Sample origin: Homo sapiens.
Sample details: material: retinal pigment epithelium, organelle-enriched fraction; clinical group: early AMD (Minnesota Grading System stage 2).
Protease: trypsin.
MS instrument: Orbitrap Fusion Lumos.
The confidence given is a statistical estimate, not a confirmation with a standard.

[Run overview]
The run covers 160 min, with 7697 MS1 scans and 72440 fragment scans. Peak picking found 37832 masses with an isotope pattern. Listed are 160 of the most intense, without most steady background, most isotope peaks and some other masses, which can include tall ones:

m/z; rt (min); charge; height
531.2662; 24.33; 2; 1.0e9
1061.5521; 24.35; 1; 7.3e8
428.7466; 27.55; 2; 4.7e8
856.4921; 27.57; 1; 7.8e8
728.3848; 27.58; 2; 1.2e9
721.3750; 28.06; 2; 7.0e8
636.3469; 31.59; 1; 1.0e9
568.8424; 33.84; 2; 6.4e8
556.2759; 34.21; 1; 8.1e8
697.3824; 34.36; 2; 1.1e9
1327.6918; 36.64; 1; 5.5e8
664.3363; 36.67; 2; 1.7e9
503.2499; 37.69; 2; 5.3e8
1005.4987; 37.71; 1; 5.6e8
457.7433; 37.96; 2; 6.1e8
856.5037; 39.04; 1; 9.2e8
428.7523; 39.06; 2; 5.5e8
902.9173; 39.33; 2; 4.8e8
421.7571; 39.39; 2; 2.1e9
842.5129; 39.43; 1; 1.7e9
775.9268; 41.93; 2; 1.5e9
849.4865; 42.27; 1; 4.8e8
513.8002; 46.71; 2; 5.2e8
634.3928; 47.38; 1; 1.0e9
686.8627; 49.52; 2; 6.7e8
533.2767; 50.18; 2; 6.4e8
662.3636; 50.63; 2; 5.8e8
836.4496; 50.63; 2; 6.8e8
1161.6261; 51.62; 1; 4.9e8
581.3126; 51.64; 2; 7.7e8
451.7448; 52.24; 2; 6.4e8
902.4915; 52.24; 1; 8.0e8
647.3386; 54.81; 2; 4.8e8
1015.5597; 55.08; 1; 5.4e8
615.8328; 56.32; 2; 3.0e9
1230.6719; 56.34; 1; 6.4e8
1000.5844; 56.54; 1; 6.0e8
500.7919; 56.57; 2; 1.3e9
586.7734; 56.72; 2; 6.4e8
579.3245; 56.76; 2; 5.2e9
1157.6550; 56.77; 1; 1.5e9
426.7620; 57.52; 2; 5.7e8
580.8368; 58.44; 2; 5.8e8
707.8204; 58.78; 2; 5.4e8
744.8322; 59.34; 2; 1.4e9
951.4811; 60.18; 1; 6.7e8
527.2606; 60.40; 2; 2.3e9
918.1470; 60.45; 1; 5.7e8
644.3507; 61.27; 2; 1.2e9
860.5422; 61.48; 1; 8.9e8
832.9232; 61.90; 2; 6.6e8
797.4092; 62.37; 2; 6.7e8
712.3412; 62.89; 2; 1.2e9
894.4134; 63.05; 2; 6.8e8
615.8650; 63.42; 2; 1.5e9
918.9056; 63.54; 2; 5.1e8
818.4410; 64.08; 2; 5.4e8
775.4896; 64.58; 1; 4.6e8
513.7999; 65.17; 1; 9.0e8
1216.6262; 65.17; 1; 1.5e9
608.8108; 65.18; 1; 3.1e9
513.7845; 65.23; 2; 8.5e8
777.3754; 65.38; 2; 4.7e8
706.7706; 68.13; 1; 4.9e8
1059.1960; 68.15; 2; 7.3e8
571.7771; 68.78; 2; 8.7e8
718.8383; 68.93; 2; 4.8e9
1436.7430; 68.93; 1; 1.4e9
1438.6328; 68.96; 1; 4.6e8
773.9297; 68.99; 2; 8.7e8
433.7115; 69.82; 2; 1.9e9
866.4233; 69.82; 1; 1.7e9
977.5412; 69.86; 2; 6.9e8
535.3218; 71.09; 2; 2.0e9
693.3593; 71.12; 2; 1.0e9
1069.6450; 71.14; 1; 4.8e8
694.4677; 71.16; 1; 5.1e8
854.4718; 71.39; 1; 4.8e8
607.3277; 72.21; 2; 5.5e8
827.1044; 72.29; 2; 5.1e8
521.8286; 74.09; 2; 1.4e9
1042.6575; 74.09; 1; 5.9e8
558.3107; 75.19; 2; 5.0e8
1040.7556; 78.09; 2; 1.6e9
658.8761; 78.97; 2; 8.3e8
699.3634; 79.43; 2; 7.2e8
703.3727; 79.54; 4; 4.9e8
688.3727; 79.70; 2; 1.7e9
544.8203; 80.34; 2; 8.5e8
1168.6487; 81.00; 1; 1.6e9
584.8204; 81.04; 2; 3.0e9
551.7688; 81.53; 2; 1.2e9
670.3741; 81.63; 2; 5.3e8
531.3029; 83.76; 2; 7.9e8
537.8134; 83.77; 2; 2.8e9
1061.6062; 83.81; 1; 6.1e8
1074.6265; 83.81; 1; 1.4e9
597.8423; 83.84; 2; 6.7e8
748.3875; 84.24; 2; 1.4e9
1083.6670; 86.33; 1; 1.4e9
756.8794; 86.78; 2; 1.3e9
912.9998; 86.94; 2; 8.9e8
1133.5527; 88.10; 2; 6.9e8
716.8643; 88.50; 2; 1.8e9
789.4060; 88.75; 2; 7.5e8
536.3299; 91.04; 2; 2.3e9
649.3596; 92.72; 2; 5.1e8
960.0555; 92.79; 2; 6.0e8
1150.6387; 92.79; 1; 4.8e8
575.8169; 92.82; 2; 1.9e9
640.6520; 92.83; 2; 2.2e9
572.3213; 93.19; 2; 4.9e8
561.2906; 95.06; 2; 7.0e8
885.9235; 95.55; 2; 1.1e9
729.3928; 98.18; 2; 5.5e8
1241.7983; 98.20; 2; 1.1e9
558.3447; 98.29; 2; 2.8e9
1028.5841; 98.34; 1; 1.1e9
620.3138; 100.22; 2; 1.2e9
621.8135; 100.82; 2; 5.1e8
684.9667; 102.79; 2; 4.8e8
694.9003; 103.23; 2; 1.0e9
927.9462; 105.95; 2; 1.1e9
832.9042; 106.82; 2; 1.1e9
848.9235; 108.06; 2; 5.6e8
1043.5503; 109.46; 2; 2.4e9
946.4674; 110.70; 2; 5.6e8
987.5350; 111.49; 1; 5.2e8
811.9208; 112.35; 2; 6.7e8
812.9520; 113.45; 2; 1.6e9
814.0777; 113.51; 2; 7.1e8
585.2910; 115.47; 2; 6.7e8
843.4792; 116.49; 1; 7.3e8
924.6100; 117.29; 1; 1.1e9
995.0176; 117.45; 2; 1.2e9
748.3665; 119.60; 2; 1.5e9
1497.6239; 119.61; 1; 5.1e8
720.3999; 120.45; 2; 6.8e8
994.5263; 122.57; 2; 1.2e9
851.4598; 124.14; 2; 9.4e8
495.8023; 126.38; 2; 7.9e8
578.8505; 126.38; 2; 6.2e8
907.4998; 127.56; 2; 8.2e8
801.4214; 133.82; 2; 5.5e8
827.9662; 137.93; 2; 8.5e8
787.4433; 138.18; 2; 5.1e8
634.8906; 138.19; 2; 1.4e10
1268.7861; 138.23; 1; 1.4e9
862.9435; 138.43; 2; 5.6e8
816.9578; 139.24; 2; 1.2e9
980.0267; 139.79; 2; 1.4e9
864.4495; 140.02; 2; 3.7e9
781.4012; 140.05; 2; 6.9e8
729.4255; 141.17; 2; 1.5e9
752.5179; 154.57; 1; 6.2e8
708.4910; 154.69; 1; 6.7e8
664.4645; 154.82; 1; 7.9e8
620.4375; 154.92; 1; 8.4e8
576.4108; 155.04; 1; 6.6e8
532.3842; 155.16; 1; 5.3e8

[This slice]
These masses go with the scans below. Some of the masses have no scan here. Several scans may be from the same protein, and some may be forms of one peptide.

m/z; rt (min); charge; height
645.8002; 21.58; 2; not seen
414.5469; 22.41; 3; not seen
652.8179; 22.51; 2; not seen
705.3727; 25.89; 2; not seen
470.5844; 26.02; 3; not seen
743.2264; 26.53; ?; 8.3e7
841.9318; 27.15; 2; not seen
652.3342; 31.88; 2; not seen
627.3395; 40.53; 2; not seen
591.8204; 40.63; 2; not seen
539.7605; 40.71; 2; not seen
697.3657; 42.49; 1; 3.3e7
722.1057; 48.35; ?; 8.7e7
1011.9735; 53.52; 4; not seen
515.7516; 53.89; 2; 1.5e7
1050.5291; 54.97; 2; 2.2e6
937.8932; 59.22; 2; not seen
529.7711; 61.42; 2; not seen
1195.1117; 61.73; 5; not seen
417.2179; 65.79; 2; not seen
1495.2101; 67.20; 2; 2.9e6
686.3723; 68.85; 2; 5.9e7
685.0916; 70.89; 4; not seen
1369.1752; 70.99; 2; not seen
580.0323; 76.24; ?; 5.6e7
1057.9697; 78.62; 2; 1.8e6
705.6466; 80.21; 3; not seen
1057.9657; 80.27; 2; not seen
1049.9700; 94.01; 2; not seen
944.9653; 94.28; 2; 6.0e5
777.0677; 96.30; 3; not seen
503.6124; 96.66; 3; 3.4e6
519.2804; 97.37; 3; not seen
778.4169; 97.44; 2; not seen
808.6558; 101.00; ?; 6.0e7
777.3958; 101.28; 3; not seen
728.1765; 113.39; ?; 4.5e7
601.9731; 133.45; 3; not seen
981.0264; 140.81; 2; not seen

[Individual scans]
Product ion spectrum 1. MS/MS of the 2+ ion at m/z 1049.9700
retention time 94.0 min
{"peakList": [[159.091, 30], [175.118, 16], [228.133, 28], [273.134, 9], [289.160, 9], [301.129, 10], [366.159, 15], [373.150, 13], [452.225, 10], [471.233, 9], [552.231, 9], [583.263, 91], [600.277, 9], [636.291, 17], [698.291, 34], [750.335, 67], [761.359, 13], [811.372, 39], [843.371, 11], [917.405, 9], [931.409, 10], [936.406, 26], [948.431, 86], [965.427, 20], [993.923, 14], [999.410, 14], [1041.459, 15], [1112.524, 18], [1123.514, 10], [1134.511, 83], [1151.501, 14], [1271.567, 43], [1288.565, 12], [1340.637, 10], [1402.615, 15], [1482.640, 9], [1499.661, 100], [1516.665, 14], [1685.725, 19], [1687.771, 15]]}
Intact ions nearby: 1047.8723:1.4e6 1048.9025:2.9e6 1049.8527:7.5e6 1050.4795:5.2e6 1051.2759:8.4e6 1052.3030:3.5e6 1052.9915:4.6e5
Identified fragments: 159.091 immonium W | 175.118 y1 | 228.133 b2 | 273.134 internal NW-CO | 289.160 y2 | 301.129 internal NW | 366.159 internal PMH | 373.150 internal WGE | 452.225 y3 | 471.233 b4 | 583.263 y4 | 600.277 b5 | 636.291 y9++ | 698.291 y5 | 750.335 y11++ | 811.372 y6 | 843.371 y13++ | 931.409 y7-NH3 | 936.406 y14++ | 948.431 y7 | 965.427 b8 | 1041.459 precursor-NH3++ | 1123.514 a9 | 1134.511 y8 | 1151.501 b9 | 1271.567 y9 | 1288.565 b10 | 1402.615 y10 | 1482.640 y11-NH3 | 1499.661 y11 | 1516.665 b12 | 1685.725 y13
Top hit: LNWGEPMHWHLDMYNR
Confidence: 0.99
Protein: NADH dehydrogenase [ubiquinone] 1 beta subcomplex subunit 8, mitochondrial (NDUFB8, O95169)

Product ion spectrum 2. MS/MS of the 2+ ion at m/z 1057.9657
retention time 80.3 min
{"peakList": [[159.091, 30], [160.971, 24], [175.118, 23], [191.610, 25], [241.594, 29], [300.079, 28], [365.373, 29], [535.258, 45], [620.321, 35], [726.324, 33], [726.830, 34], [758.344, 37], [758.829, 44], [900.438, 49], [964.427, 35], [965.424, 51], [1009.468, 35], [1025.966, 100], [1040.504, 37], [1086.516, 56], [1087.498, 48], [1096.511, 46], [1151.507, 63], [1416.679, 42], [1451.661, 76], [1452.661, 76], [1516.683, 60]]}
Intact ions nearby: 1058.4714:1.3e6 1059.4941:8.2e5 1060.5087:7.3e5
Against scan 1, the neutral mass is about 15.99 Da heavier. Shared peaks include that scan's b8, b9, b12 and y1. Moved by the same mass: scan 1's y7 to 964.427.
Identified fragments: 159.091 immonium W | 175.118 y1 | 535.258 y4-CH4SO | 758.829 b12++ | 964.427 y7 | 965.424 b8 | 1025.966 precursor-CH4SO++ | 1151.507 b9 | 1451.661 y11-CH4SO | 1452.661 y11-CH4SO isotope | 1516.683 b12
Top hit: LNWGEPMHWHLDM[Oxidation]YNR
Confidence: 0.90
Protein: NADH dehydrogenase [ubiquinone] 1 beta subcomplex subunit 8, mitochondrial (NDUFB8, O95169)

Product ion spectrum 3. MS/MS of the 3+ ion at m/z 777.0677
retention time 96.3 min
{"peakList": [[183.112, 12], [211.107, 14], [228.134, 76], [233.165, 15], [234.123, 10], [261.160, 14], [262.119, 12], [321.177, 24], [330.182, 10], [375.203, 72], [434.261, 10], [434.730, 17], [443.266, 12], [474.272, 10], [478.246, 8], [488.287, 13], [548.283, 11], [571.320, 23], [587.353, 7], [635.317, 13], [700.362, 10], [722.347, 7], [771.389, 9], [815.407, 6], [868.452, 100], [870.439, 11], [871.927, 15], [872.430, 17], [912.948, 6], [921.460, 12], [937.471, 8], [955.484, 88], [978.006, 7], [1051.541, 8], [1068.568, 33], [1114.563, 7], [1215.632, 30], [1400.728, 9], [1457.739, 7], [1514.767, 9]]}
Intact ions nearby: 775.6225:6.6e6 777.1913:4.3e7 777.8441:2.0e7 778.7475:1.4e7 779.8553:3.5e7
Identified fragments: 211.107 b2-NH3 | 228.134 b2 | 233.165 internal FL-CO | 234.123 internal NF-CO | 261.160 internal FL | 262.119 internal NF | 321.177 y3 | 375.203 b3 | 434.261 y4 | 434.730 y8++ | 474.272 internal NFLV | 478.246 y9++ | 488.287 b4 | 548.283 internal PAEHI | 571.320 y5 | 587.353 b5 | 635.317 internal PAEHIS | 700.362 y6 | 868.452 y8 | 871.927 y17++ | 872.430 y17++ isotope | 912.948 y18-NH3++ | 921.460 y18++ | 937.471 y9-H2O | 955.484 y9 | 978.006 y19++ | 1051.541 y20++ | 1068.568 y10 | 1114.563 b11 | 1215.632 y11 | 1400.728 y13 | 1457.739 y14 | 1514.767 y15
Top hit: INFLVNNGGGQFLSPAEHISSK
Confidence: 0.99
Protein: Peroxisomal trans-2-enoyl-CoA reductase (PECR, Q9BY49)

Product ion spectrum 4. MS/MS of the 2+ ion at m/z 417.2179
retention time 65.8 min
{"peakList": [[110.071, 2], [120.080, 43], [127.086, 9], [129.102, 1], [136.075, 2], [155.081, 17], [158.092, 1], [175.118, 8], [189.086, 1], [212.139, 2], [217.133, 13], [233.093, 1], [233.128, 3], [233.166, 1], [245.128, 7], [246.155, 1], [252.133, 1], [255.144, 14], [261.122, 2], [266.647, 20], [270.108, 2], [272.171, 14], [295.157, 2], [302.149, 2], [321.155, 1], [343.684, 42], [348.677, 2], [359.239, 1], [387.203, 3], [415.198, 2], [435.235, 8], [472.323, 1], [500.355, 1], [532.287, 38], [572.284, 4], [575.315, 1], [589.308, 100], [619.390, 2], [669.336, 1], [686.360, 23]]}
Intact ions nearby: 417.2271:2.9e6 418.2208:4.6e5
Identified fragments: 120.080 immonium F | 127.086 internal PG-CO | 136.075 immonium Y | 155.081 internal PG | 158.092 y1-NH3 | 175.118 y1 | 217.133 a2 | 233.128 internal PY-CO | 245.128 b2 | 252.133 internal PGP | 255.144 y2-NH3 | 261.122 internal PY | 266.647 y4++ | 272.171 y2 | 295.157 y5++ | 302.149 b3 | 343.684 y6++ | 415.198 internal PGPY | 435.235 y3 | 532.287 y4 | 572.284 y5-NH3 | 589.308 y5 | 669.336 y6-NH3 | 686.360 y6
Top hit: FPGPYPR
Confidence: 0.99
Protein: NADH dehydrogenase [ubiquinone] 1 beta subcomplex subunit 8, mitochondrial (NDUFB8, O95169)

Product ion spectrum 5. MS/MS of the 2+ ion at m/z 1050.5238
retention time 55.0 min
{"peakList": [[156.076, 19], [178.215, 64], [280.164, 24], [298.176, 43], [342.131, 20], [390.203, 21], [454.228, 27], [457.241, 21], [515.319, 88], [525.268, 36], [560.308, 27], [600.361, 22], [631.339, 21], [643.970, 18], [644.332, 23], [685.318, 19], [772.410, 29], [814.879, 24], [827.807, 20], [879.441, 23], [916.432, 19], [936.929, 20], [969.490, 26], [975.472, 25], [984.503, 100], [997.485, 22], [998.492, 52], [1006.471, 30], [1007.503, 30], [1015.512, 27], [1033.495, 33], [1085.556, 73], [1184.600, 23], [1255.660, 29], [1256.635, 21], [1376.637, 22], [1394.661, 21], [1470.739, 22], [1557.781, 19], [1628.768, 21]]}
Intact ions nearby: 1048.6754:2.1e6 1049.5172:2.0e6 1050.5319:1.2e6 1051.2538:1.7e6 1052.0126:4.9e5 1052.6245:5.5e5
Identified fragments: 280.164 b3-H2O | 298.176 b3 | 342.131 internal PDE | 454.228 b5-H2O | 515.319 y5 | 525.268 b6-H2O | 772.410 y7 | 916.432 b10 | 984.503 y9 | 997.485 b11-H2O | 998.492 b11-NH3 | 1015.512 b11 | 1085.556 y10 | 1184.600 y11 | 1255.660 y12 | 1470.739 y14 | 1557.781 y15
Top hit: SPLSSASSQAVTPDEQPTLGK
Confidence: 0.90
Protein: Ermin (ERMN, Q8TAM6)

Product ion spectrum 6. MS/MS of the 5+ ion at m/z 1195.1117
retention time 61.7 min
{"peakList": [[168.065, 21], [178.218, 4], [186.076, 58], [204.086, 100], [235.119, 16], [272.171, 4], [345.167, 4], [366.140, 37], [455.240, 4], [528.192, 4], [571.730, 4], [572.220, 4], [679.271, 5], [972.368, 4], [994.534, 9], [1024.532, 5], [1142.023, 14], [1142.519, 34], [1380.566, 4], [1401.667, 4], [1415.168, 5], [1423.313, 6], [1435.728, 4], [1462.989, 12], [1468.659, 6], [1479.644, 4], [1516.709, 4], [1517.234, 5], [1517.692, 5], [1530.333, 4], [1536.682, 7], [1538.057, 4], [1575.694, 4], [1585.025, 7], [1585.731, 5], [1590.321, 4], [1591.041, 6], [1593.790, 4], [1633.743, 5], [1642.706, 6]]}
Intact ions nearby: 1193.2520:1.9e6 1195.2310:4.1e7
Identified fragments: no ion series assigned
Top hit: unknown

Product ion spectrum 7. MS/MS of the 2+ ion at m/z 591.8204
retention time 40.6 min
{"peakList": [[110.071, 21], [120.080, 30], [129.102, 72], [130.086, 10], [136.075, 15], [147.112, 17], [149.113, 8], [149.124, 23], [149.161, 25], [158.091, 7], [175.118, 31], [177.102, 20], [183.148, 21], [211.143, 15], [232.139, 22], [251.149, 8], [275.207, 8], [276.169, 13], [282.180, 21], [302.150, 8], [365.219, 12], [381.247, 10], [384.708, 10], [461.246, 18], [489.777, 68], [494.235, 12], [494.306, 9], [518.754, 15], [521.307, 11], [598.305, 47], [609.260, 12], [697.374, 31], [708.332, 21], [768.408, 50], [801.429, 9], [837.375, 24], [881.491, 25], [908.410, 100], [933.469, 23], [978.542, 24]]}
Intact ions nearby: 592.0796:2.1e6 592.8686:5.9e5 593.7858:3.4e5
Identified fragments: 110.071 immonium H | 120.080 immonium F | 158.091 y1-NH3 | 175.118 y1 | 177.102 a2 | 183.148 internal PL-CO | 211.143 internal PL | 282.180 internal PLA | 302.150 b3 | 381.247 internal PLAV | 384.708 y8++ | 461.246 y5 | 489.777 y10++ | 598.305 y6 | 697.374 y7 | 768.408 y8 | 881.491 y9 | 978.542 y10
Top hit: GFPLAVHSGAAR
Confidence: 0.99
Protein: Peroxisomal trans-2-enoyl-CoA reductase (PECR, Q9BY49)

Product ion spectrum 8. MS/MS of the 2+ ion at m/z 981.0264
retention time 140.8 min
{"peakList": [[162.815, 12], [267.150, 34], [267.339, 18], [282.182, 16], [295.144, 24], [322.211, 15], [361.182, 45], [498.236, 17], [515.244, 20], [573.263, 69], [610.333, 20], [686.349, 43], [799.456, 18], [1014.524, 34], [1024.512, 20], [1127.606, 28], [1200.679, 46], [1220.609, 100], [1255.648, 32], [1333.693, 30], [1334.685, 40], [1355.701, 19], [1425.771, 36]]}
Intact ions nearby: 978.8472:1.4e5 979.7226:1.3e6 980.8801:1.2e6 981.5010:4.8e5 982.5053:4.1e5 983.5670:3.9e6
Identified fragments: 267.150 a2 | 295.144 b2 | 361.182 y3 | 573.263 y5 | 686.349 y6 | 1014.524 y9 | 1127.606 y10 | 1255.648 y11 | 1425.771 y13
Top hit: FFLQGIQLNTILPDARD
Confidence: 0.99
Protein: Lysosome-associated membrane glycoprotein 1 (LAMP1, P11279)

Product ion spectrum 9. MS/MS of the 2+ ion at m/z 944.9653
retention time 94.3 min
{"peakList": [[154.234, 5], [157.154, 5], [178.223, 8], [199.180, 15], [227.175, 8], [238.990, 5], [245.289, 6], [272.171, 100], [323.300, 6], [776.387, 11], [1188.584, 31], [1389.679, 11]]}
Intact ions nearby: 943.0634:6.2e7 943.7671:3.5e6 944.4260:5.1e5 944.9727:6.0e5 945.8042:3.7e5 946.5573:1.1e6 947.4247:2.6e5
Identified fragments: 199.180 a2 | 227.175 b2 | 272.171 y2 | 776.387 y6 | 1188.584 y10
Top hit: LLEGSGGSPSEVFEIDPR
Confidence: 0.90
Protein: Cadherin EGF LAG seven-pass G-type receptor 2 (CELSR2, Q9HCU4)

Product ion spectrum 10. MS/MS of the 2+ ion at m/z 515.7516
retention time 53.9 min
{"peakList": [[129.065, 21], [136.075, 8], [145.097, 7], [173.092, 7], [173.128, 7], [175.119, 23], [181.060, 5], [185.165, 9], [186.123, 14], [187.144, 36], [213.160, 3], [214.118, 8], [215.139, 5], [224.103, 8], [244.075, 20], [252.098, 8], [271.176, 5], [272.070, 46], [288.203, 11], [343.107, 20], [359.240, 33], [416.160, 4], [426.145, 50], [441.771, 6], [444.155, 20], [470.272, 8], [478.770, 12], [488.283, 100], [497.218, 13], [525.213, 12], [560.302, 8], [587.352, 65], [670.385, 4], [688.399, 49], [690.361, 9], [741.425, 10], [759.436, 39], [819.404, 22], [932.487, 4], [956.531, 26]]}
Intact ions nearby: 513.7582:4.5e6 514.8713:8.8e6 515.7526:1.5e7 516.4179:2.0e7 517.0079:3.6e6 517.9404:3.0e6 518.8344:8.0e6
Identified fragments: 145.097 internal AT-CO | 173.092 internal AT | 175.119 y1 | 244.075 a2 | 271.176 y2-NH3 | 272.070 b2 | 288.203 y2 | 343.107 b3 | 359.240 y3 | 416.160 a4 | 426.145 b4-H2O | 444.155 b4 | 470.272 y4-H2O | 488.283 y4 | 525.213 b5-H2O | 587.352 y5 | 670.385 y6-H2O | 688.399 y6 | 741.425 y7-H2O | 759.436 y7
Top hit: [Gln->pyro-Glu]-QC[Carbamidomethyl]ATVEALR
Confidence: 0.99
Protein: 5,6-dihydroxyindole-2-carboxylic acid oxidase (TYRP1, P17643)

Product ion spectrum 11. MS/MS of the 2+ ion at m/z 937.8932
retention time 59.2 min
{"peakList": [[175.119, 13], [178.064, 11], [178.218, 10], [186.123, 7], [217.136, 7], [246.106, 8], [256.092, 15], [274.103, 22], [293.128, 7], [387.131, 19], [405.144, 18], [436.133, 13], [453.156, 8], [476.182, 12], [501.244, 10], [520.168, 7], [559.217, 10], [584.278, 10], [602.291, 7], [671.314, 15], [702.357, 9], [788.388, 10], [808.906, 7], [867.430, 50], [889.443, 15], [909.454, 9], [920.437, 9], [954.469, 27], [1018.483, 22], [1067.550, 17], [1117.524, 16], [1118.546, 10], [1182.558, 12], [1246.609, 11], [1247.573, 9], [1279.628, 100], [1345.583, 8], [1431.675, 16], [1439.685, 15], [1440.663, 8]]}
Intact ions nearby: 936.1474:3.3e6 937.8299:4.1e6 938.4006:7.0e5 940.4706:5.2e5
Identified fragments: no ion series assigned
Top hit: not identified

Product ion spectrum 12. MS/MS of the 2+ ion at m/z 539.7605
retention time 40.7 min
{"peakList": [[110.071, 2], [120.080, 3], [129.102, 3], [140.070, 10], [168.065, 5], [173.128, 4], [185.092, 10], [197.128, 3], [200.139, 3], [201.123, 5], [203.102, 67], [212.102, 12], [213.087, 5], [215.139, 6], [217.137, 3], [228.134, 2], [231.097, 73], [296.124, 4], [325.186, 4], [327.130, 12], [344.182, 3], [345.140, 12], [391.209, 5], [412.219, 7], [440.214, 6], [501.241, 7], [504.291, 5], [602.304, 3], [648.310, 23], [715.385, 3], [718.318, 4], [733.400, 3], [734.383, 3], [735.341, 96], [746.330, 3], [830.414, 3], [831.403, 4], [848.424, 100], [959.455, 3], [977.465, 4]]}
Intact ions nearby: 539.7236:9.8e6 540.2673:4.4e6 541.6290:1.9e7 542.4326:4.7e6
Identified fragments: 120.080 immonium F | 173.128 internal IS-CO | 201.123 internal IS | 203.102 a2 | 212.102 internal PN | 213.087 b2-H2O | 231.097 b2 | 327.130 y3-H2O | 344.182 b3 | 345.140 y3 | 391.209 internal SFR | 501.241 y4 | 504.291 internal ISFR | 648.310 y5 | 718.318 y6-NH3 | 734.383 b6 | 735.341 y6 | 830.414 y7-H2O | 831.403 y7-NH3 | 848.424 y7 | 959.455 y8-H2O | 977.465 y8
Top hit: TEISFRPND
Confidence: 0.99
Protein: Sodium/potassium-transporting ATPase subunit beta-1 (ATP1B1, P05026)

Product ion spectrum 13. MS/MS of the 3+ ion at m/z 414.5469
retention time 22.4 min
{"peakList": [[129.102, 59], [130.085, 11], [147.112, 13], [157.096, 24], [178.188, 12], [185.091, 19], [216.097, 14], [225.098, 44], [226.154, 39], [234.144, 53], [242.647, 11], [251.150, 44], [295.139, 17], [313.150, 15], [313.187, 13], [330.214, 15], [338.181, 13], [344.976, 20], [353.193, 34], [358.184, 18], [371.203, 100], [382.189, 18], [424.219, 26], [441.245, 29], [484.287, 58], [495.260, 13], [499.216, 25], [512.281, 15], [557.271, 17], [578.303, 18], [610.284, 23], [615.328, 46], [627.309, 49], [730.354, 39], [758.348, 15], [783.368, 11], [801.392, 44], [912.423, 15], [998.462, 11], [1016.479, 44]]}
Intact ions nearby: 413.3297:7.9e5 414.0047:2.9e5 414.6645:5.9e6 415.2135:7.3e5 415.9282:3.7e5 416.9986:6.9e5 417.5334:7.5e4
Identified fragments: 129.102 y1-H2O | 130.085 y1-NH3 | 147.112 y1 | 157.096 b3++ | 185.091 internal PS | 216.097 internal SQ | 225.098 internal HS | 226.154 b2 | 234.144 y2 | 242.647 y4++ | 251.150 internal LH | 295.139 internal PSQ-H2O | 313.150 internal PSQ | 313.187 b3 | 338.181 internal LHS | 353.193 y3-H2O | 371.203 y3 | 382.189 internal MLH | 424.219 b4-NH3 | 441.245 b4 | 484.287 y4 | 495.260 b5-NH3 | 499.216 internal PSQAD | 512.281 b5 | 557.271 y10++ | 610.284 b6-NH3 | 615.328 y5 | 627.309 b6 | 730.354 y6 | 758.348 b7 | 801.392 y7 | 912.423 y8-NH3 | 998.462 y9-H2O | 1016.479 y9
Top hit: KPSQADMLHSK
Confidence: 0.99
Protein: Ermin (ERMN, Q8TAM6)

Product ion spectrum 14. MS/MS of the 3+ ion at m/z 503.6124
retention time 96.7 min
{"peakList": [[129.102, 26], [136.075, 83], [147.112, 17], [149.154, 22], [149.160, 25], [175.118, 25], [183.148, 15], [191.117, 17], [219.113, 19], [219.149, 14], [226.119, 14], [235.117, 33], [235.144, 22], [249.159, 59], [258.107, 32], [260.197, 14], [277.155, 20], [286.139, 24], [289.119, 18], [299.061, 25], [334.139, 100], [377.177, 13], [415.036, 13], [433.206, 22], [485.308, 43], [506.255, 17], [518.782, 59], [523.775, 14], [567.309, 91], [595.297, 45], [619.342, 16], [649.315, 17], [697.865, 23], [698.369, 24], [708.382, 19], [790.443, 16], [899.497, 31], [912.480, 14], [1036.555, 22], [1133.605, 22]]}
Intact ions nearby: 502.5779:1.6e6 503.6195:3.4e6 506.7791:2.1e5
Identified fragments: 129.102 y1-H2O | 136.075 immonium Y | 147.112 y1 | 226.119 internal PQ | 235.117 internal PH | 249.159 a2 | 260.197 y2 | 277.155 b2 | 485.308 y4 | 518.782 y8++ | 567.309 y9++ | 698.369 y11++ | 899.497 y7 | 1036.555 y8 | 1133.605 y9
Top hit: LYVPHS[Formyl]LWPQIK
Confidence: 0.85
Protein: Delta-1-pyrroline-5-carboxylate dehydrogenase, mitochondrial (ALDH4A1, P30038)

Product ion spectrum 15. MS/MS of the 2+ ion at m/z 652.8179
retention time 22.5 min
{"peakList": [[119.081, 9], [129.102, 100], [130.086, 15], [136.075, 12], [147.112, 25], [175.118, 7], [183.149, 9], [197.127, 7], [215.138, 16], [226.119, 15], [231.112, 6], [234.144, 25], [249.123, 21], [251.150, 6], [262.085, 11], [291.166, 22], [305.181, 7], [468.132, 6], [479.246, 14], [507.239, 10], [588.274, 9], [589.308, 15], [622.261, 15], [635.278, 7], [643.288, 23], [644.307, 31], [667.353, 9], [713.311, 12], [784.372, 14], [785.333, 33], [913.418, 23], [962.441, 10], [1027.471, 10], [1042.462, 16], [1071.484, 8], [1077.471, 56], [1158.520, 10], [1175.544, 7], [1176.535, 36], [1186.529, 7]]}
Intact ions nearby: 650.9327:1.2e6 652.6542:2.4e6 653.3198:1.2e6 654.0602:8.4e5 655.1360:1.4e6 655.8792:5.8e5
Identified fragments: 129.102 y1-H2O | 130.086 y1-NH3 | 147.112 y1 | 234.144 y2 | 305.181 y3 | 479.246 y5 | 644.307 precursor-NH3++ | 713.311 b7 | 913.418 b9 | 962.441 y10 | 1071.484 b11 | 1077.471 y11 | 1158.520 b12 | 1176.535 y12
Top hit: KVDD[Dehydrated]GSELSSASK
Confidence: 0.60
Alternative assignments: KVDDGS[Dehydrated]ELSSASK (0.15); KVD[Dehydrated]DGSELSSASK (0.05); KVDDGSE[Dehydrated]LSSASK (0.05)
The peaks do not settle the modification site.
Protein: Medium-wave-sensitive opsin 2 (OPN1MW2, P0DN77) (or a close relative)

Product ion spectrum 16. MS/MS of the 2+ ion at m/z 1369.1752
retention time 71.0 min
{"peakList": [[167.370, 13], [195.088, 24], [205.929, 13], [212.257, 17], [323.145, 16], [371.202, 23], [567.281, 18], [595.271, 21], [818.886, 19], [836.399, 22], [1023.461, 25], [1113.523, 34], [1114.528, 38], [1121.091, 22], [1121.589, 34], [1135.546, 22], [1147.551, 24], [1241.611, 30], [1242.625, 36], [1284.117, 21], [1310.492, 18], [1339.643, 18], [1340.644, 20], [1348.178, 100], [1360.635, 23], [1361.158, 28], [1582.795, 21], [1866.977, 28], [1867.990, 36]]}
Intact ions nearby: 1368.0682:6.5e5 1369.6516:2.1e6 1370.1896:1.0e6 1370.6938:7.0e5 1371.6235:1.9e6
Identified fragments: 195.088 b2 | 323.145 b3 | 371.202 y3 | 836.399 b8 | 1113.523 y10 | 1114.528 y10 isotope | 1135.546 b10 | 1241.611 y11 | 1339.643 b12 | 1340.644 y23++ | 1360.635 precursor-NH3++
Top hit: GHQAAEIEWLGFR[Deamidated]KPSQADMLHSK
Confidence: 0.75
Alternative assignments: GHQAAEIEWLGFRKPSQ[Deamidated]ADMLHSK (0.15)
The peaks do not settle the modification site.
Protein: Ermin (ERMN, Q8TAM6)

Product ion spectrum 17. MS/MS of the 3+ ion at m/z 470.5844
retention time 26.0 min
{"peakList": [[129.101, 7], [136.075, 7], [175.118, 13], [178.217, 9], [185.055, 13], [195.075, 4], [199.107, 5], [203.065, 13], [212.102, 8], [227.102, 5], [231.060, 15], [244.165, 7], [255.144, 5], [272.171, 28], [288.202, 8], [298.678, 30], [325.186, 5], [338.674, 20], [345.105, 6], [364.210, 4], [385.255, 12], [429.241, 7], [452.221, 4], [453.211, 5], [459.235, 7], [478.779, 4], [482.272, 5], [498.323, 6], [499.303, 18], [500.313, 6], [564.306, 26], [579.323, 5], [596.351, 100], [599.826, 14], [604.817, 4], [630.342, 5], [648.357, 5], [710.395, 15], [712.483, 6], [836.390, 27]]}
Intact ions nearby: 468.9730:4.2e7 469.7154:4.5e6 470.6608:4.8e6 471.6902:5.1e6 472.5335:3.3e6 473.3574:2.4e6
Identified fragments: 175.118 y1 | 195.075 b2-NH3 | 212.102 b2 | 255.144 a3 | 429.241 y7++ | 478.779 y8++ | 564.306 y10++ | 599.826 y11++ | 630.342 y5 | 648.357 y12++
Top hit: NPAGNVARPMVQR
Confidence: 0.98
Protein: 5,6-dihydroxyindole-2-carboxylic acid oxidase (TYRP1, P17643)
Probably mixed in: DDNPNLPR [z=2] - 231.060 b2 | 272.171 y2 | 345.105 b3 | 385.255 y3 | 596.351 y5 | 710.395 y6

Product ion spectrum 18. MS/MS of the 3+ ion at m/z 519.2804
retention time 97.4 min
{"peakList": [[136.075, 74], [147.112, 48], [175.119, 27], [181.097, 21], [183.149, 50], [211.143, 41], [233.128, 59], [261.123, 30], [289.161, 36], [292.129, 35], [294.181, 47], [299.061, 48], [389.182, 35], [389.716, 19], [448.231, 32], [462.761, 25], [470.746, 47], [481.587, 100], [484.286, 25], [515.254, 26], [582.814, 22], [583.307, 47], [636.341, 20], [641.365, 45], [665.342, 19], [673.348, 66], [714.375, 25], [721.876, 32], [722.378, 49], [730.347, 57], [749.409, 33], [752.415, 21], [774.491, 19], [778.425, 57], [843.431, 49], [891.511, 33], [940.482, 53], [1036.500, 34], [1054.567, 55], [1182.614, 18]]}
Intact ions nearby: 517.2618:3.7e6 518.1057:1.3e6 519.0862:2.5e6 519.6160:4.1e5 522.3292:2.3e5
Identified fragments: 136.075 immonium Y | 147.112 y1 | 183.149 a2 | 211.143 b2 | 233.128 internal PY-CO | 261.123 internal PY | 292.129 internal YQ | 294.181 y2 | 389.182 internal PYQ | 389.716 y6++ | 481.587 y11+++ | 583.307 y9-NH3++ | 641.365 y5 | 665.342 b5 | 673.348 y10++ | 721.876 y11++ | 722.378 y11++ isotope | 778.425 b6 | 891.511 y7 | 1054.567 y8 | 1182.614 y9
Top hit: LPYQYLHYALFK
Confidence: 0.99
Protein: Endoplasmic reticulum protein SC65 (P3H4, Q92791)

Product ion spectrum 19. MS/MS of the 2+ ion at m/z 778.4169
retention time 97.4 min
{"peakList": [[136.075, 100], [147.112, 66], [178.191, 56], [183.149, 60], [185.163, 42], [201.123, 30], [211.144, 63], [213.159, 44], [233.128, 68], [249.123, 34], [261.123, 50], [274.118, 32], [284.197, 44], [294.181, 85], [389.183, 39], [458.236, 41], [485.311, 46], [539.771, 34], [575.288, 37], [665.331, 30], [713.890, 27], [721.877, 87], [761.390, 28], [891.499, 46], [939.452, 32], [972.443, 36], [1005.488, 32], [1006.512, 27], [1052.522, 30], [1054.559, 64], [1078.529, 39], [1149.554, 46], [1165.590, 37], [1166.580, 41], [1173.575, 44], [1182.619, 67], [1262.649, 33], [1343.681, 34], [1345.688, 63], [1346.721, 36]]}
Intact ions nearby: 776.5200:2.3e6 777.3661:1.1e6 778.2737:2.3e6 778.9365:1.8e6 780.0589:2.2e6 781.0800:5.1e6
The same neutral mass as scan 18, at another charge and at about the same time. The peaks in common include that scan's b2, b5, y1, y2, y7, y8, y9 and y11++.
Identified fragments: 136.075 immonium Y | 147.112 y1 | 183.149 a2 | 211.144 b2 | 233.128 internal PY-CO | 261.123 internal PY | 294.181 y2 | 458.236 b7++ | 539.771 b8++ | 575.288 b9++ | 665.331 b5 | 721.877 y11++ | 761.390 b6-NH3 | 891.499 y7 | 1054.559 y8 | 1078.529 b8 | 1149.554 b9 | 1165.590 y9-NH3 | 1182.619 y9 | 1262.649 b10 | 1345.688 y10
Top hit: LPYQYLHYALFK
Confidence: 0.99
Protein: Endoplasmic reticulum protein SC65 (P3H4, Q92791)

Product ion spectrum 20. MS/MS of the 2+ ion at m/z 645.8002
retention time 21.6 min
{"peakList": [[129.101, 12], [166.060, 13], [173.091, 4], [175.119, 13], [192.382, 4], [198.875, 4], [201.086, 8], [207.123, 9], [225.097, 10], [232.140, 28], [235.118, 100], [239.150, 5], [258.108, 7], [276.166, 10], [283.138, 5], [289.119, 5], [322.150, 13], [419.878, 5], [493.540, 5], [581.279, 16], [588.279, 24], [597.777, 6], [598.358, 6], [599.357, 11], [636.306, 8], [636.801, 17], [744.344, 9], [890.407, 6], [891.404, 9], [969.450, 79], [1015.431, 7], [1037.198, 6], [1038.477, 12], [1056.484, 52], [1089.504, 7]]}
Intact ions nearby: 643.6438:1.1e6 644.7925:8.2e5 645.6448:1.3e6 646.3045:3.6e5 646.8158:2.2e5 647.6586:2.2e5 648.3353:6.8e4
Identified fragments: 175.119 y1 | 207.123 a2 | 225.097 internal HS | 232.140 y2 | 235.118 b2 | 322.150 b3 | 581.279 y5 | 636.801 precursor-H2O++ | 744.344 y6 | 969.450 y8 | 1038.477 y9-H2O | 1056.484 y9
Top hit: PHSPQYPHDGR
Confidence: 0.99
Protein: 5,6-dihydroxyindole-2-carboxylic acid oxidase (TYRP1, P17643)

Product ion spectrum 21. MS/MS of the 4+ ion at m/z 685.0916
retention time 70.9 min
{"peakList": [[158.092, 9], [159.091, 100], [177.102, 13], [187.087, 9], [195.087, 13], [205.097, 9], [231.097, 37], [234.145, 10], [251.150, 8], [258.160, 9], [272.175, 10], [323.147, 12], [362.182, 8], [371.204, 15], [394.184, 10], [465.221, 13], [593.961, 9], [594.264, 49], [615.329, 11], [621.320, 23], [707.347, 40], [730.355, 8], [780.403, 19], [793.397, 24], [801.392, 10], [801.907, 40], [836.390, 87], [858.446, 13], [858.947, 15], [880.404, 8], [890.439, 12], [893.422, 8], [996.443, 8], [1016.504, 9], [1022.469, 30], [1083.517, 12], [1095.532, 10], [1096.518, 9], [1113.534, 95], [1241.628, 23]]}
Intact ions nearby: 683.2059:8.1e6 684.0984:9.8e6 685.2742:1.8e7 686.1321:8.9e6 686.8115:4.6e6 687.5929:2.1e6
Against scan 13, the neutral mass is about 1495.72 Da heavier. The peaks in common include scan 13's y2, y3, y5, y6 and y7.
Identified fragments: 159.091 immonium W | 177.102 y3-H2O++ | 195.087 b2 | 205.097 internal GF | 234.145 y2 | 251.150 internal LH | 323.147 b3 | 362.182 internal GFR[Deamidated] | 371.204 y3 | 394.184 b4 | 465.221 b5 | 594.264 b6 | 615.329 y5 | 621.320 y11++ | 707.347 b7 | 730.355 y6 | 793.397 y14-NH3++ | 801.392 y7 | 801.907 y14++ | 836.390 b8 | 858.446 y15++ | 858.947 y15++ isotope | 1022.469 b9 | 1095.532 y10-H2O | 1096.518 y10-NH3 | 1113.534 y10 | 1241.628 y11
Top hit: GHQAAEIEWLGFR[Deamidated]KPSQADMLHSK
Confidence: 0.90
Protein: Ermin (ERMN, Q8TAM6)

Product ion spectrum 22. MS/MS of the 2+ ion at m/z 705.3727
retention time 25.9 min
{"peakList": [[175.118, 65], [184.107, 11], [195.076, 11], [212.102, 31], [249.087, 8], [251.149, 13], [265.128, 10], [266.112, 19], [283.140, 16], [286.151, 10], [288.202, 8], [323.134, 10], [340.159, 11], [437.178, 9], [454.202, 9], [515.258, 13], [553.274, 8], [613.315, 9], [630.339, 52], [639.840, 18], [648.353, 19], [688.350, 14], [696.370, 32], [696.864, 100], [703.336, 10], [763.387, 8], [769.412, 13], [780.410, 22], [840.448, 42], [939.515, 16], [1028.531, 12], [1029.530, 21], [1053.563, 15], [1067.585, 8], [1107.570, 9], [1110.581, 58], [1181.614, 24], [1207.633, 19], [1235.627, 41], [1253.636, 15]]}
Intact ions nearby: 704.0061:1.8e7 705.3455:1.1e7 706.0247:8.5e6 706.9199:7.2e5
Same neutral mass as scan 17, at another charge and at about the same time. Shared peaks include scan 17's b2, y1, y5 and y12++.
Identified fragments: 175.118 y1 | 184.107 a2 | 195.076 b2-NH3 | 212.102 b2 | 265.128 b3-H2O | 266.112 b3-NH3 | 283.140 b3 | 286.151 y2-NH3 | 323.134 b4-NH3 | 340.159 b4 | 437.178 b5-NH3 | 454.202 b5 | 553.274 b6 | 613.315 y5-NH3 | 630.339 y5 | 639.840 y12-NH3++ | 648.353 y12++ | 696.370 precursor-H2O++ | 696.864 precursor-NH3++ | 763.387 b8-NH3 | 769.412 y6-NH3 | 780.410 b8 | 840.448 y7-NH3 | 939.515 y8-NH3 | 1053.563 y9-NH3 | 1107.570 b11 | 1110.581 y10-NH3 | 1181.614 y11-NH3 | 1207.633 a12 | 1235.627 b12
Top hit: NPAGNVARPMVQR
Confidence: 0.99
Protein: 5,6-dihydroxyindole-2-carboxylic acid oxidase (TYRP1, P17643)

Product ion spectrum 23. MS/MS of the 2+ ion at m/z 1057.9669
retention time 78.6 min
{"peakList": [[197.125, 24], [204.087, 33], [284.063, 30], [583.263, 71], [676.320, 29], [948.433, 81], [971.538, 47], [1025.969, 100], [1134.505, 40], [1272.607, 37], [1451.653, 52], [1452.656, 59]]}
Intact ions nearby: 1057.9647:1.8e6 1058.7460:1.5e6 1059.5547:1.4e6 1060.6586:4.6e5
Against scan 1, this peptide measures about 15.99 Da heavier. The peaks in common include that scan's y4, y7 and y8.
Identified fragments: 583.263 y4 | 948.433 y7 | 1025.969 precursor-CH4SO++ | 1134.505 y8
Top hit: LNWGEPM[Oxidation]HWHLDMYNR
Confidence: 0.60
Protein: NADH dehydrogenase [ubiquinone] 1 beta subcomplex subunit 8, mitochondrial (NDUFB8, O95169), if the peptide is right

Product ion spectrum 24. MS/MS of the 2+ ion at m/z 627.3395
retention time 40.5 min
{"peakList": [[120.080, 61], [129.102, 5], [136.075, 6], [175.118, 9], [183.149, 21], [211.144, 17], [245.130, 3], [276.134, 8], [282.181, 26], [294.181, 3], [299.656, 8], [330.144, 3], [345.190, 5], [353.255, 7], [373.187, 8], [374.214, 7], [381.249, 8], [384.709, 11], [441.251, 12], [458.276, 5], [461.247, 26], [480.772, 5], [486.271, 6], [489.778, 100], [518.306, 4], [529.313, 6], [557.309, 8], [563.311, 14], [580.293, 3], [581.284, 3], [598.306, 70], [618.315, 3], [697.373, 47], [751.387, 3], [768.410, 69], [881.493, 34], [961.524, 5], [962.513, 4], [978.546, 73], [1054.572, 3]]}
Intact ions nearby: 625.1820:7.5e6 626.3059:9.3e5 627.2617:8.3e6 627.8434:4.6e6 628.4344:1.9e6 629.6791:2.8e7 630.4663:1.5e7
Compared with scan 7, the neutral mass is about 71.04 Da heavier. The peaks in common include that scan's y5, y6, y7, y8, y8++, y9, y10 and y10++. Moved by the same mass: scan 7's b3 to 373.187 (b4 here).
Identified fragments: 120.080 immonium F | 175.118 y1 | 183.149 internal PL-CO | 211.144 internal PL | 245.130 internal FP | 276.134 b3 | 282.181 internal PLA | 299.656 y6++ | 345.190 a4 | 373.187 b4 | 374.214 y4 | 381.249 internal PLAV | 384.709 y8++ | 441.251 y9++ | 458.276 a5 | 461.247 y5 | 480.772 y10-H2O++ | 486.271 b5 | 489.778 y10++ | 518.306 internal PLAVH | 529.313 a6 | 557.309 b6 | 563.311 y11++ | 580.293 y6-H2O | 581.284 y6-NH3 | 598.306 y6 | 697.373 y7 | 751.387 y8-NH3 | 768.410 y8 | 881.493 y9 | 961.524 y10-NH3 | 978.546 y10
Top hit: AGFPLAVHSGAAR
Confidence: 0.99
Protein: Peroxisomal trans-2-enoyl-CoA reductase (PECR, Q9BY49)

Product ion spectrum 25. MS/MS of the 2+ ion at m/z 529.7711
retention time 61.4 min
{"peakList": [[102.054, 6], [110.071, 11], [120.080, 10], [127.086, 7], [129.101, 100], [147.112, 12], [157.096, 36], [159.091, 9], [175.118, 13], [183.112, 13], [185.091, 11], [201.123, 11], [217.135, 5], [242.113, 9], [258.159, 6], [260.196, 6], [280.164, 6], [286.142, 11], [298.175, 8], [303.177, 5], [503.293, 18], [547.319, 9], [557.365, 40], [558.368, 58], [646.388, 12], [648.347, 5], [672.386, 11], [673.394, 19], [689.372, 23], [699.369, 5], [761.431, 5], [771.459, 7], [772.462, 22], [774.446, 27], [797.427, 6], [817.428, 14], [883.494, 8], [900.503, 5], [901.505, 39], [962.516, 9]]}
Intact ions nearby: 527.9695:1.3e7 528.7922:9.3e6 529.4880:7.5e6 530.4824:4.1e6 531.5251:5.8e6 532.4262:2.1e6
Identified fragments: 159.091 immonium W | 175.118 y1 | 242.113 b2 | 303.177 y2 | 503.293 y4 | 689.372 y5 | 817.428 y6
Top hit: [Acetyl]-AQQWSLQR
Confidence: 0.90
Protein: Medium-wave-sensitive opsin 2 (OPN1MW2, P0DN77) (or a close relative)
Probably mixed in: GVEVDPSLIK [z=2] - 147.112 y1 | 157.096 b2 | 260.196 y2 | 557.365 y5 | 672.386 y6 | 771.459 y7 | 900.503 y8

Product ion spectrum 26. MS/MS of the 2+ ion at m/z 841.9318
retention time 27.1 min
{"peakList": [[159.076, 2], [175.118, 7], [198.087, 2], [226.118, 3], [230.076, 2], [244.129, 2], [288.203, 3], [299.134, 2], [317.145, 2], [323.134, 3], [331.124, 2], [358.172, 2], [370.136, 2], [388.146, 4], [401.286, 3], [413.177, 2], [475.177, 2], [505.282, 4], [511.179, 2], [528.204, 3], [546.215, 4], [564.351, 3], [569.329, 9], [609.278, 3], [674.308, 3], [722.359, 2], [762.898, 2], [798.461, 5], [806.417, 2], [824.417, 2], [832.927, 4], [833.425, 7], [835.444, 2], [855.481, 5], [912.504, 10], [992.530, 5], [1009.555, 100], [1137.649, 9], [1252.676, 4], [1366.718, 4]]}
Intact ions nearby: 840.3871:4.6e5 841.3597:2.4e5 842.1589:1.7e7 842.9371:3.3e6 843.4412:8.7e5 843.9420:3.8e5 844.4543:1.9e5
Identified fragments: 159.076 b2 | 175.118 y1 | 198.087 b3-H2O | 230.076 internal ND | 244.129 internal DK | 288.203 y2 | 299.134 b4-H2O | 317.145 b4 | 331.124 internal TND | 358.172 internal NDK | 388.146 internal GTND | 401.286 y3 | 413.177 b5-H2O | 505.282 y9++ | 528.204 b6-H2O | 546.215 b6 | 564.351 y4 | 569.329 y10++ | 609.278 internal PGGPHY | 674.308 b7 | 762.898 y14++ | 798.461 y6 | 806.417 y15++ | 832.927 precursor-H2O++ | 833.425 precursor-NH3++ | 855.481 y7 | 912.504 y8 | 992.530 y9-NH3 | 1009.555 y9 | 1137.649 y10 | 1252.676 y11 | 1366.718 y12
Top hit: ASGTNDKPGGPHYILR
Confidence: 0.99
Protein: Delta-1-pyrroline-5-carboxylate dehydrogenase, mitochondrial (ALDH4A1, P30038)

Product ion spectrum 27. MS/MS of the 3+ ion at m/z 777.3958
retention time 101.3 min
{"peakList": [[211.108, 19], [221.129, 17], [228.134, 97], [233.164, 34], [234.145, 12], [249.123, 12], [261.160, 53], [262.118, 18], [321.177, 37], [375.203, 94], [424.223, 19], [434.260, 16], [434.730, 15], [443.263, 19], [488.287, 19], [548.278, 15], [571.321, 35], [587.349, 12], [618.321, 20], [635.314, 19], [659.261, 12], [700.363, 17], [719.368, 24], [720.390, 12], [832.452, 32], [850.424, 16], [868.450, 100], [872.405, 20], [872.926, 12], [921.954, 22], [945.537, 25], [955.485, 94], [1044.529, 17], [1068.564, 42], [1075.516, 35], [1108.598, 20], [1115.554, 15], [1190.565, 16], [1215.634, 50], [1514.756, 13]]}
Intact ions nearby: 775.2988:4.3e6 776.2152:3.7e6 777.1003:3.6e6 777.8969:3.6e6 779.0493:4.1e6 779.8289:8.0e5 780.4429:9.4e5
Against scan 3, the neutral mass is about 0.98 Da heavier. The peaks in common include scan 3's y5, y6, y8, y8++, y9, y10, y11 and y15. Shifted by that mass, divided by the ion's charge: that scan's b11 to 1115.554, y18++ to 921.954.
Identified fragments: 211.108 b2-NH3 | 228.134 b2 | 233.164 internal FL-CO | 234.145 y2 | 261.160 internal FL | 262.118 internal NF | 321.177 y3 | 375.203 b3 | 434.260 y4 | 434.730 y8++ | 488.287 b4 | 571.321 y5 | 587.349 b5 | 635.314 internal PAEHIS | 700.363 y6 | 868.450 y8 | 921.954 y18++ | 955.485 y9 | 1068.564 y10 | 1115.554 b11 | 1215.634 y11 | 1514.756 y15
Top hit: INFLVNN[Deamidated]GGGQFLSPAEHISSK
Confidence: 0.85
Alternative assignments: INFLVN[Deamidated]NGGGQFLSPAEHISSK (0.15)
The peaks do not settle the modification site.
Protein: Peroxisomal trans-2-enoyl-CoA reductase (PECR, Q9BY49)

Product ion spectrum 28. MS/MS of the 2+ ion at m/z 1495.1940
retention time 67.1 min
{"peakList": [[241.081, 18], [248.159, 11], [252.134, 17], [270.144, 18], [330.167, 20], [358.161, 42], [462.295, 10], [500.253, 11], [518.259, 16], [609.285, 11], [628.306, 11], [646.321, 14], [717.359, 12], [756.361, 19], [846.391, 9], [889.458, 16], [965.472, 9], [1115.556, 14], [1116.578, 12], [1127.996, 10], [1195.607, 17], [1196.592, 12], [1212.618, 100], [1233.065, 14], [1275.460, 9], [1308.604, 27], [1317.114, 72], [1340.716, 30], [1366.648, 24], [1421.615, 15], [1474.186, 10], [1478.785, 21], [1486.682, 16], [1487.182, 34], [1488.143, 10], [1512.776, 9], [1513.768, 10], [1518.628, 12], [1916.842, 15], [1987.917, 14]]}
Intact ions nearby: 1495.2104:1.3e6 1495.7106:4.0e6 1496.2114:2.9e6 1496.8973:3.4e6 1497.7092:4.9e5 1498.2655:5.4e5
Identified fragments: 241.081 b2-H2O | 248.159 y2 | 252.134 internal PAT-H2O | 270.144 internal PAT | 330.167 a3 | 358.161 b3 | 462.295 y4 | 518.259 internal PATFT | 609.285 b6-H2O | 646.321 internal PATFTQ | 756.361 b7-H2O | 889.458 y8 | 1115.556 y10 | 1127.996 b21-NH3++ | 1195.607 y11-NH3 | 1212.618 y11 | 1340.716 y12 | 1486.682 precursor-NH3++ | 1487.182 precursor-NH3++ isotope | 1512.776 y14 | 1513.768 y14 isotope
Top hit: [Acetyl]-TDVPATFTQAEC[Carbamidomethyl]NGDKPPENGQQTITK
Confidence: 0.90
Protein: Ermin (ERMN, Q8TAM6)

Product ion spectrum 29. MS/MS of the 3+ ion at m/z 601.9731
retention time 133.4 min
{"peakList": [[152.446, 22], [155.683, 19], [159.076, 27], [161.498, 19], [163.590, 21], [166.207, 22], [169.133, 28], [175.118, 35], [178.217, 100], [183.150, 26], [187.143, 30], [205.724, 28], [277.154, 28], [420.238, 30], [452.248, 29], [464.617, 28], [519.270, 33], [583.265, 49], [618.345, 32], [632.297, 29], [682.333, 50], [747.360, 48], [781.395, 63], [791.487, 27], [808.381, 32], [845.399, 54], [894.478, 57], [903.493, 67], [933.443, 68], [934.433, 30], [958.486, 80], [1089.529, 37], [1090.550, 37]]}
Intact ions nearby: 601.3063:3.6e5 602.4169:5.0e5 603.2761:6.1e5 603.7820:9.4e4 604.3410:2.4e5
Identified fragments: 159.076 b2 | 175.118 y1 | 519.270 y4-CH4SO | 583.265 y4 | 632.297 b6-H2O | 682.333 y5 | 747.360 b7 | 781.395 y6-CH4SO | 845.399 y6 | 894.478 y7-CH4SO | 958.486 y7
Top hit: SATIYNPVIYVFM[Oxidation]NR
Confidence: 0.99
Protein: Medium-wave-sensitive opsin 2 (OPN1MW2, P0DN77) (or a close relative)

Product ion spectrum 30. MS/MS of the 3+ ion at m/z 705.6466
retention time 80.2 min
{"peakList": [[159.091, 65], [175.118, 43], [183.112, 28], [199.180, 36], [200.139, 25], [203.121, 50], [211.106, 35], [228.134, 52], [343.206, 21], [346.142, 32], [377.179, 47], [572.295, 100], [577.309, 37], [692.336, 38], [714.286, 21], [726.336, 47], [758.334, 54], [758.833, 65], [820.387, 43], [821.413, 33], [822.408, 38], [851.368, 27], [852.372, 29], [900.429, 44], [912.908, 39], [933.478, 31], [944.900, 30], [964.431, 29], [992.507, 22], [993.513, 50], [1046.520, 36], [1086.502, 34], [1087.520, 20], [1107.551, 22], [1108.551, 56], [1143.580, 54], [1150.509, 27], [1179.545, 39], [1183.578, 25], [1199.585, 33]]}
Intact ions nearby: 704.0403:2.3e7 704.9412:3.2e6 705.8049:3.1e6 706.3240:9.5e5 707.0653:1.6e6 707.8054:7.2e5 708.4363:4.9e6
Against scan 1, this peptide measures about 15.99 Da heavier. Shared peaks include scan 1's b2 and y1. Moved by the same mass, divided by the ion's charge: that scan's y5 to 714.286, y7 to 964.431, y8 to 1150.509, y11++ to 758.334, y13++ to 851.368.
Identified fragments: 159.091 immonium W | 175.118 y1 | 200.139 a2 | 211.106 b2-NH3 | 228.134 b2 | 714.286 y5 | 726.336 y11-CH4SO++ | 758.334 y11++ | 758.833 y11++ isotope | 851.368 y13++ | 900.429 y7-CH4SO | 964.431 y7 | 1150.509 y8
Top hit: LNWGEPMHWHLDM[Oxidation]YNR
Confidence: 0.99
Protein: NADH dehydrogenase [ubiquinone] 1 beta subcomplex subunit 8, mitochondrial (NDUFB8, O95169)

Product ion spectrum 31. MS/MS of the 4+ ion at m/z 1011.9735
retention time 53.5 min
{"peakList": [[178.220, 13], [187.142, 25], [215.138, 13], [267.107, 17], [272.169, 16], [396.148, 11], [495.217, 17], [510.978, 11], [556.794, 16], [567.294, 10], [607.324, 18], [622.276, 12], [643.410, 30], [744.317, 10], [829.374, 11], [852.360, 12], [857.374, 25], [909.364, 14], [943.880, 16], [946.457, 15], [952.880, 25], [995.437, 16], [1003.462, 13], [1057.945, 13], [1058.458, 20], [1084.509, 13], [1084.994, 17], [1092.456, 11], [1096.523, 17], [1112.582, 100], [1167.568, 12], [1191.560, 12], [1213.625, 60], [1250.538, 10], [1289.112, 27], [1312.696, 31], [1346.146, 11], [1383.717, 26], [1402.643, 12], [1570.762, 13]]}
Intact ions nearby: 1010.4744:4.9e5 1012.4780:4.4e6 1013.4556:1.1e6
Identified fragments: 215.138 y6+++ | 267.107 b2 | 396.148 b3 | 495.217 b4 | 556.794 y10++ | 607.324 y11++ | 622.276 b10++ | 643.410 y6 | 829.374 a7 | 857.374 b7 | 909.364 b16++ | 943.880 b17-H2O++ | 952.880 b17++ | 1057.945 b19++ | 1092.456 b20-H2O++ | 1112.582 y10 | 1213.625 y11 | 1312.696 y12 | 1383.717 y13
Top hit: HEEVSQFKEEGDASEDSPLSSASSQAVTPDEQPTLGKK
Confidence: 0.90
Protein: Ermin (ERMN, Q8TAM6)

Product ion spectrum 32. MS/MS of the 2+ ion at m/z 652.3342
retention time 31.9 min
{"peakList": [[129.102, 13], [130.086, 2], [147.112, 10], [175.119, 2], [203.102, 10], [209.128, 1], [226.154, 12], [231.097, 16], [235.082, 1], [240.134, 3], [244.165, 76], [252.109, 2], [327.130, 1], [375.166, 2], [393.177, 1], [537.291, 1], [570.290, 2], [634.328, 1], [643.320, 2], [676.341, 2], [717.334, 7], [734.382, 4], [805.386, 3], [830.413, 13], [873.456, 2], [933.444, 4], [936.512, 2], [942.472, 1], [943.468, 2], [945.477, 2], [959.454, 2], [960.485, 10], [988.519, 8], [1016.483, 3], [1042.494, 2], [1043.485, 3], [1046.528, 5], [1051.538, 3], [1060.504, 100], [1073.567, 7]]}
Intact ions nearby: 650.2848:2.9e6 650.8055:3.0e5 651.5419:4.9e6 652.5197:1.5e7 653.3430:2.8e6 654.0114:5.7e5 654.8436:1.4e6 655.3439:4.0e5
Compared with scan 12, the neutral mass is about 225.15 Da heavier. The peaks in common include that scan's b2 and b6. Moved by the same mass: scan 12's y3 to 570.290 (y5 here), y5 to 873.456 (y7 here), y6 to 960.485 (y8 here), y7 to 1073.567 (y9 here).
Identified fragments: 129.102 y1-H2O | 130.086 y1-NH3 | 147.112 y1 | 203.102 a2 | 226.154 y2-H2O | 231.097 b2 | 244.165 y2 | 327.130 internal PND | 537.291 y9++ | 570.290 y5 | 734.382 b6 | 873.456 y7 | 942.472 y8-H2O | 943.468 y8-NH3 | 945.477 b8 | 960.485 y8 | 1042.494 b9-H2O | 1043.485 b9-NH3 | 1060.504 b9 | 1073.567 y9
Top hit: TEISFRPNDPK
Confidence: 0.99
Protein: Sodium/potassium-transporting ATPase subunit beta-1 (ATP1B1, P05026)

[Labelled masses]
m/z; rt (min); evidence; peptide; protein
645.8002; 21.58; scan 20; PHSPQYPHDGR; TYRP1
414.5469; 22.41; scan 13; KPSQADMLHSK; ERMN
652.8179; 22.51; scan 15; KVDD[Dehydrated]GSELSSASK (site uncertain); OPN1MW2 (or a close relative)
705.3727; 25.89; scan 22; NPAGNVARPMVQR; TYRP1
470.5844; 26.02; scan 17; NPAGNVARPMVQR; TYRP1
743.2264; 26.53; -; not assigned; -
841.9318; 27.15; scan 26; ASGTNDKPGGPHYILR; ALDH4A1
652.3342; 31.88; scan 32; TEISFRPNDPK; ATP1B1
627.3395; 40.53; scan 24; AGFPLAVHSGAAR; PECR
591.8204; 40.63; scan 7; GFPLAVHSGAAR; PECR
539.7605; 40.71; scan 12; TEISFRPND; ATP1B1
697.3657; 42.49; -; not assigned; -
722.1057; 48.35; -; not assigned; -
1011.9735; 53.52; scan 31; HEEVSQFKEEGDASEDSPLSSASSQAVTPDEQPTLGKK; ERMN
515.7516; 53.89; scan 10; [Gln->pyro-Glu]-QC[Carbamidomethyl]ATVEALR; TYRP1
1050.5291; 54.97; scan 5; SPLSSASSQAVTPDEQPTLGK; ERMN
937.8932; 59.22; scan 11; not assigned; -
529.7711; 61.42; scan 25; [Acetyl]-AQQWSLQR; OPN1MW2 (or a close relative)
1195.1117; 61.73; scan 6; not assigned; -
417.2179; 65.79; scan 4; FPGPYPR; NDUFB8
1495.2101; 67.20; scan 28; [Acetyl]-TDVPATFTQAEC[Carbamidomethyl]NGDKPPENGQQTITK; ERMN
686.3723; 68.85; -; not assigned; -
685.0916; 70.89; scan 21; GHQAAEIEWLGFR[Deamidated]KPSQADMLHSK; ERMN
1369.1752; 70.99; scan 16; GHQAAEIEWLGFR[Deamidated]KPSQADMLHSK (site uncertain); ERMN
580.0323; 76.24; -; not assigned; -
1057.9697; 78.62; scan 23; LNWGEPM[Oxidation]HWHLDMYNR (uncertain); NDUFB8, if the peptide is right
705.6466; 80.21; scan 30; LNWGEPMHWHLDM[Oxidation]YNR; NDUFB8
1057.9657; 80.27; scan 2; LNWGEPMHWHLDM[Oxidation]YNR; NDUFB8
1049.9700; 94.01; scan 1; LNWGEPMHWHLDMYNR; NDUFB8
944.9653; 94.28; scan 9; LLEGSGGSPSEVFEIDPR; CELSR2
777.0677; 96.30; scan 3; INFLVNNGGGQFLSPAEHISSK; PECR
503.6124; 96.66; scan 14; LYVPHS[Formyl]LWPQIK; ALDH4A1
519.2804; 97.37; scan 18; LPYQYLHYALFK; P3H4
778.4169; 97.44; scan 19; LPYQYLHYALFK; P3H4
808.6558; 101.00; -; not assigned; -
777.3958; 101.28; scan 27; INFLVNN[Deamidated]GGGQFLSPAEHISSK (site uncertain); PECR
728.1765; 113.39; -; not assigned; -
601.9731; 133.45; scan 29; SATIYNPVIYVFM[Oxidation]NR; OPN1MW2 (or a close relative)
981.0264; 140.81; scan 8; FFLQGIQLNTILPDARD; LAMP1

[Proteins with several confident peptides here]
- Scans 1, 2, 4 and 30: 2 peptides of NADH dehydrogenase [ubiquinone] 1 beta subcomplex subunit 8, mitochondrial (NDUFB8, O95169). These scans cover residues 37-43 and 99-114 of its 186 residues. Scan 23 may belong here too.
- Scans 3, 7, 24 and 27: 3 peptides of Peroxisomal trans-2-enoyl-CoA reductase (PECR, Q9BY49). These scans cover residues 101-122 and 163-175 of its 303 residues.
- Scans 5, 13, 16, 21, 28 and 31: 5 peptides of Ermin (ERMN, Q8TAM6). These scans cover residues 2-28, 151-174 and 210-247 of its 284 residues.
- Scans 10, 17, 20 and 22: 3 peptides of 5,6-dihydroxyindole-2-carboxylic acid oxidase (TYRP1, P17643). These scans cover residues 29-37, 74-84 and 314-326 of its 537 residues.
- Scans 12 and 32: 2 peptides of Sodium/potassium-transporting ATPase subunit beta-1 (ATP1B1, P05026). These scans cover residues 86-96 of its 303 residues.
- Scans 14 and 26: 2 peptides of Delta-1-pyrroline-5-carboxylate dehydrogenase, mitochondrial (ALDH4A1, P30038). These scans cover residues 354-365 and 525-540 of its 563 residues.
- Scans 15, 25 and 29: 3 peptides of Medium-wave-sensitive opsin 2 (OPN1MW2, P0DN77). These scans cover residues 2-9, 313-327 and 340-352 of its 364 residues. Each could also come from a close relative.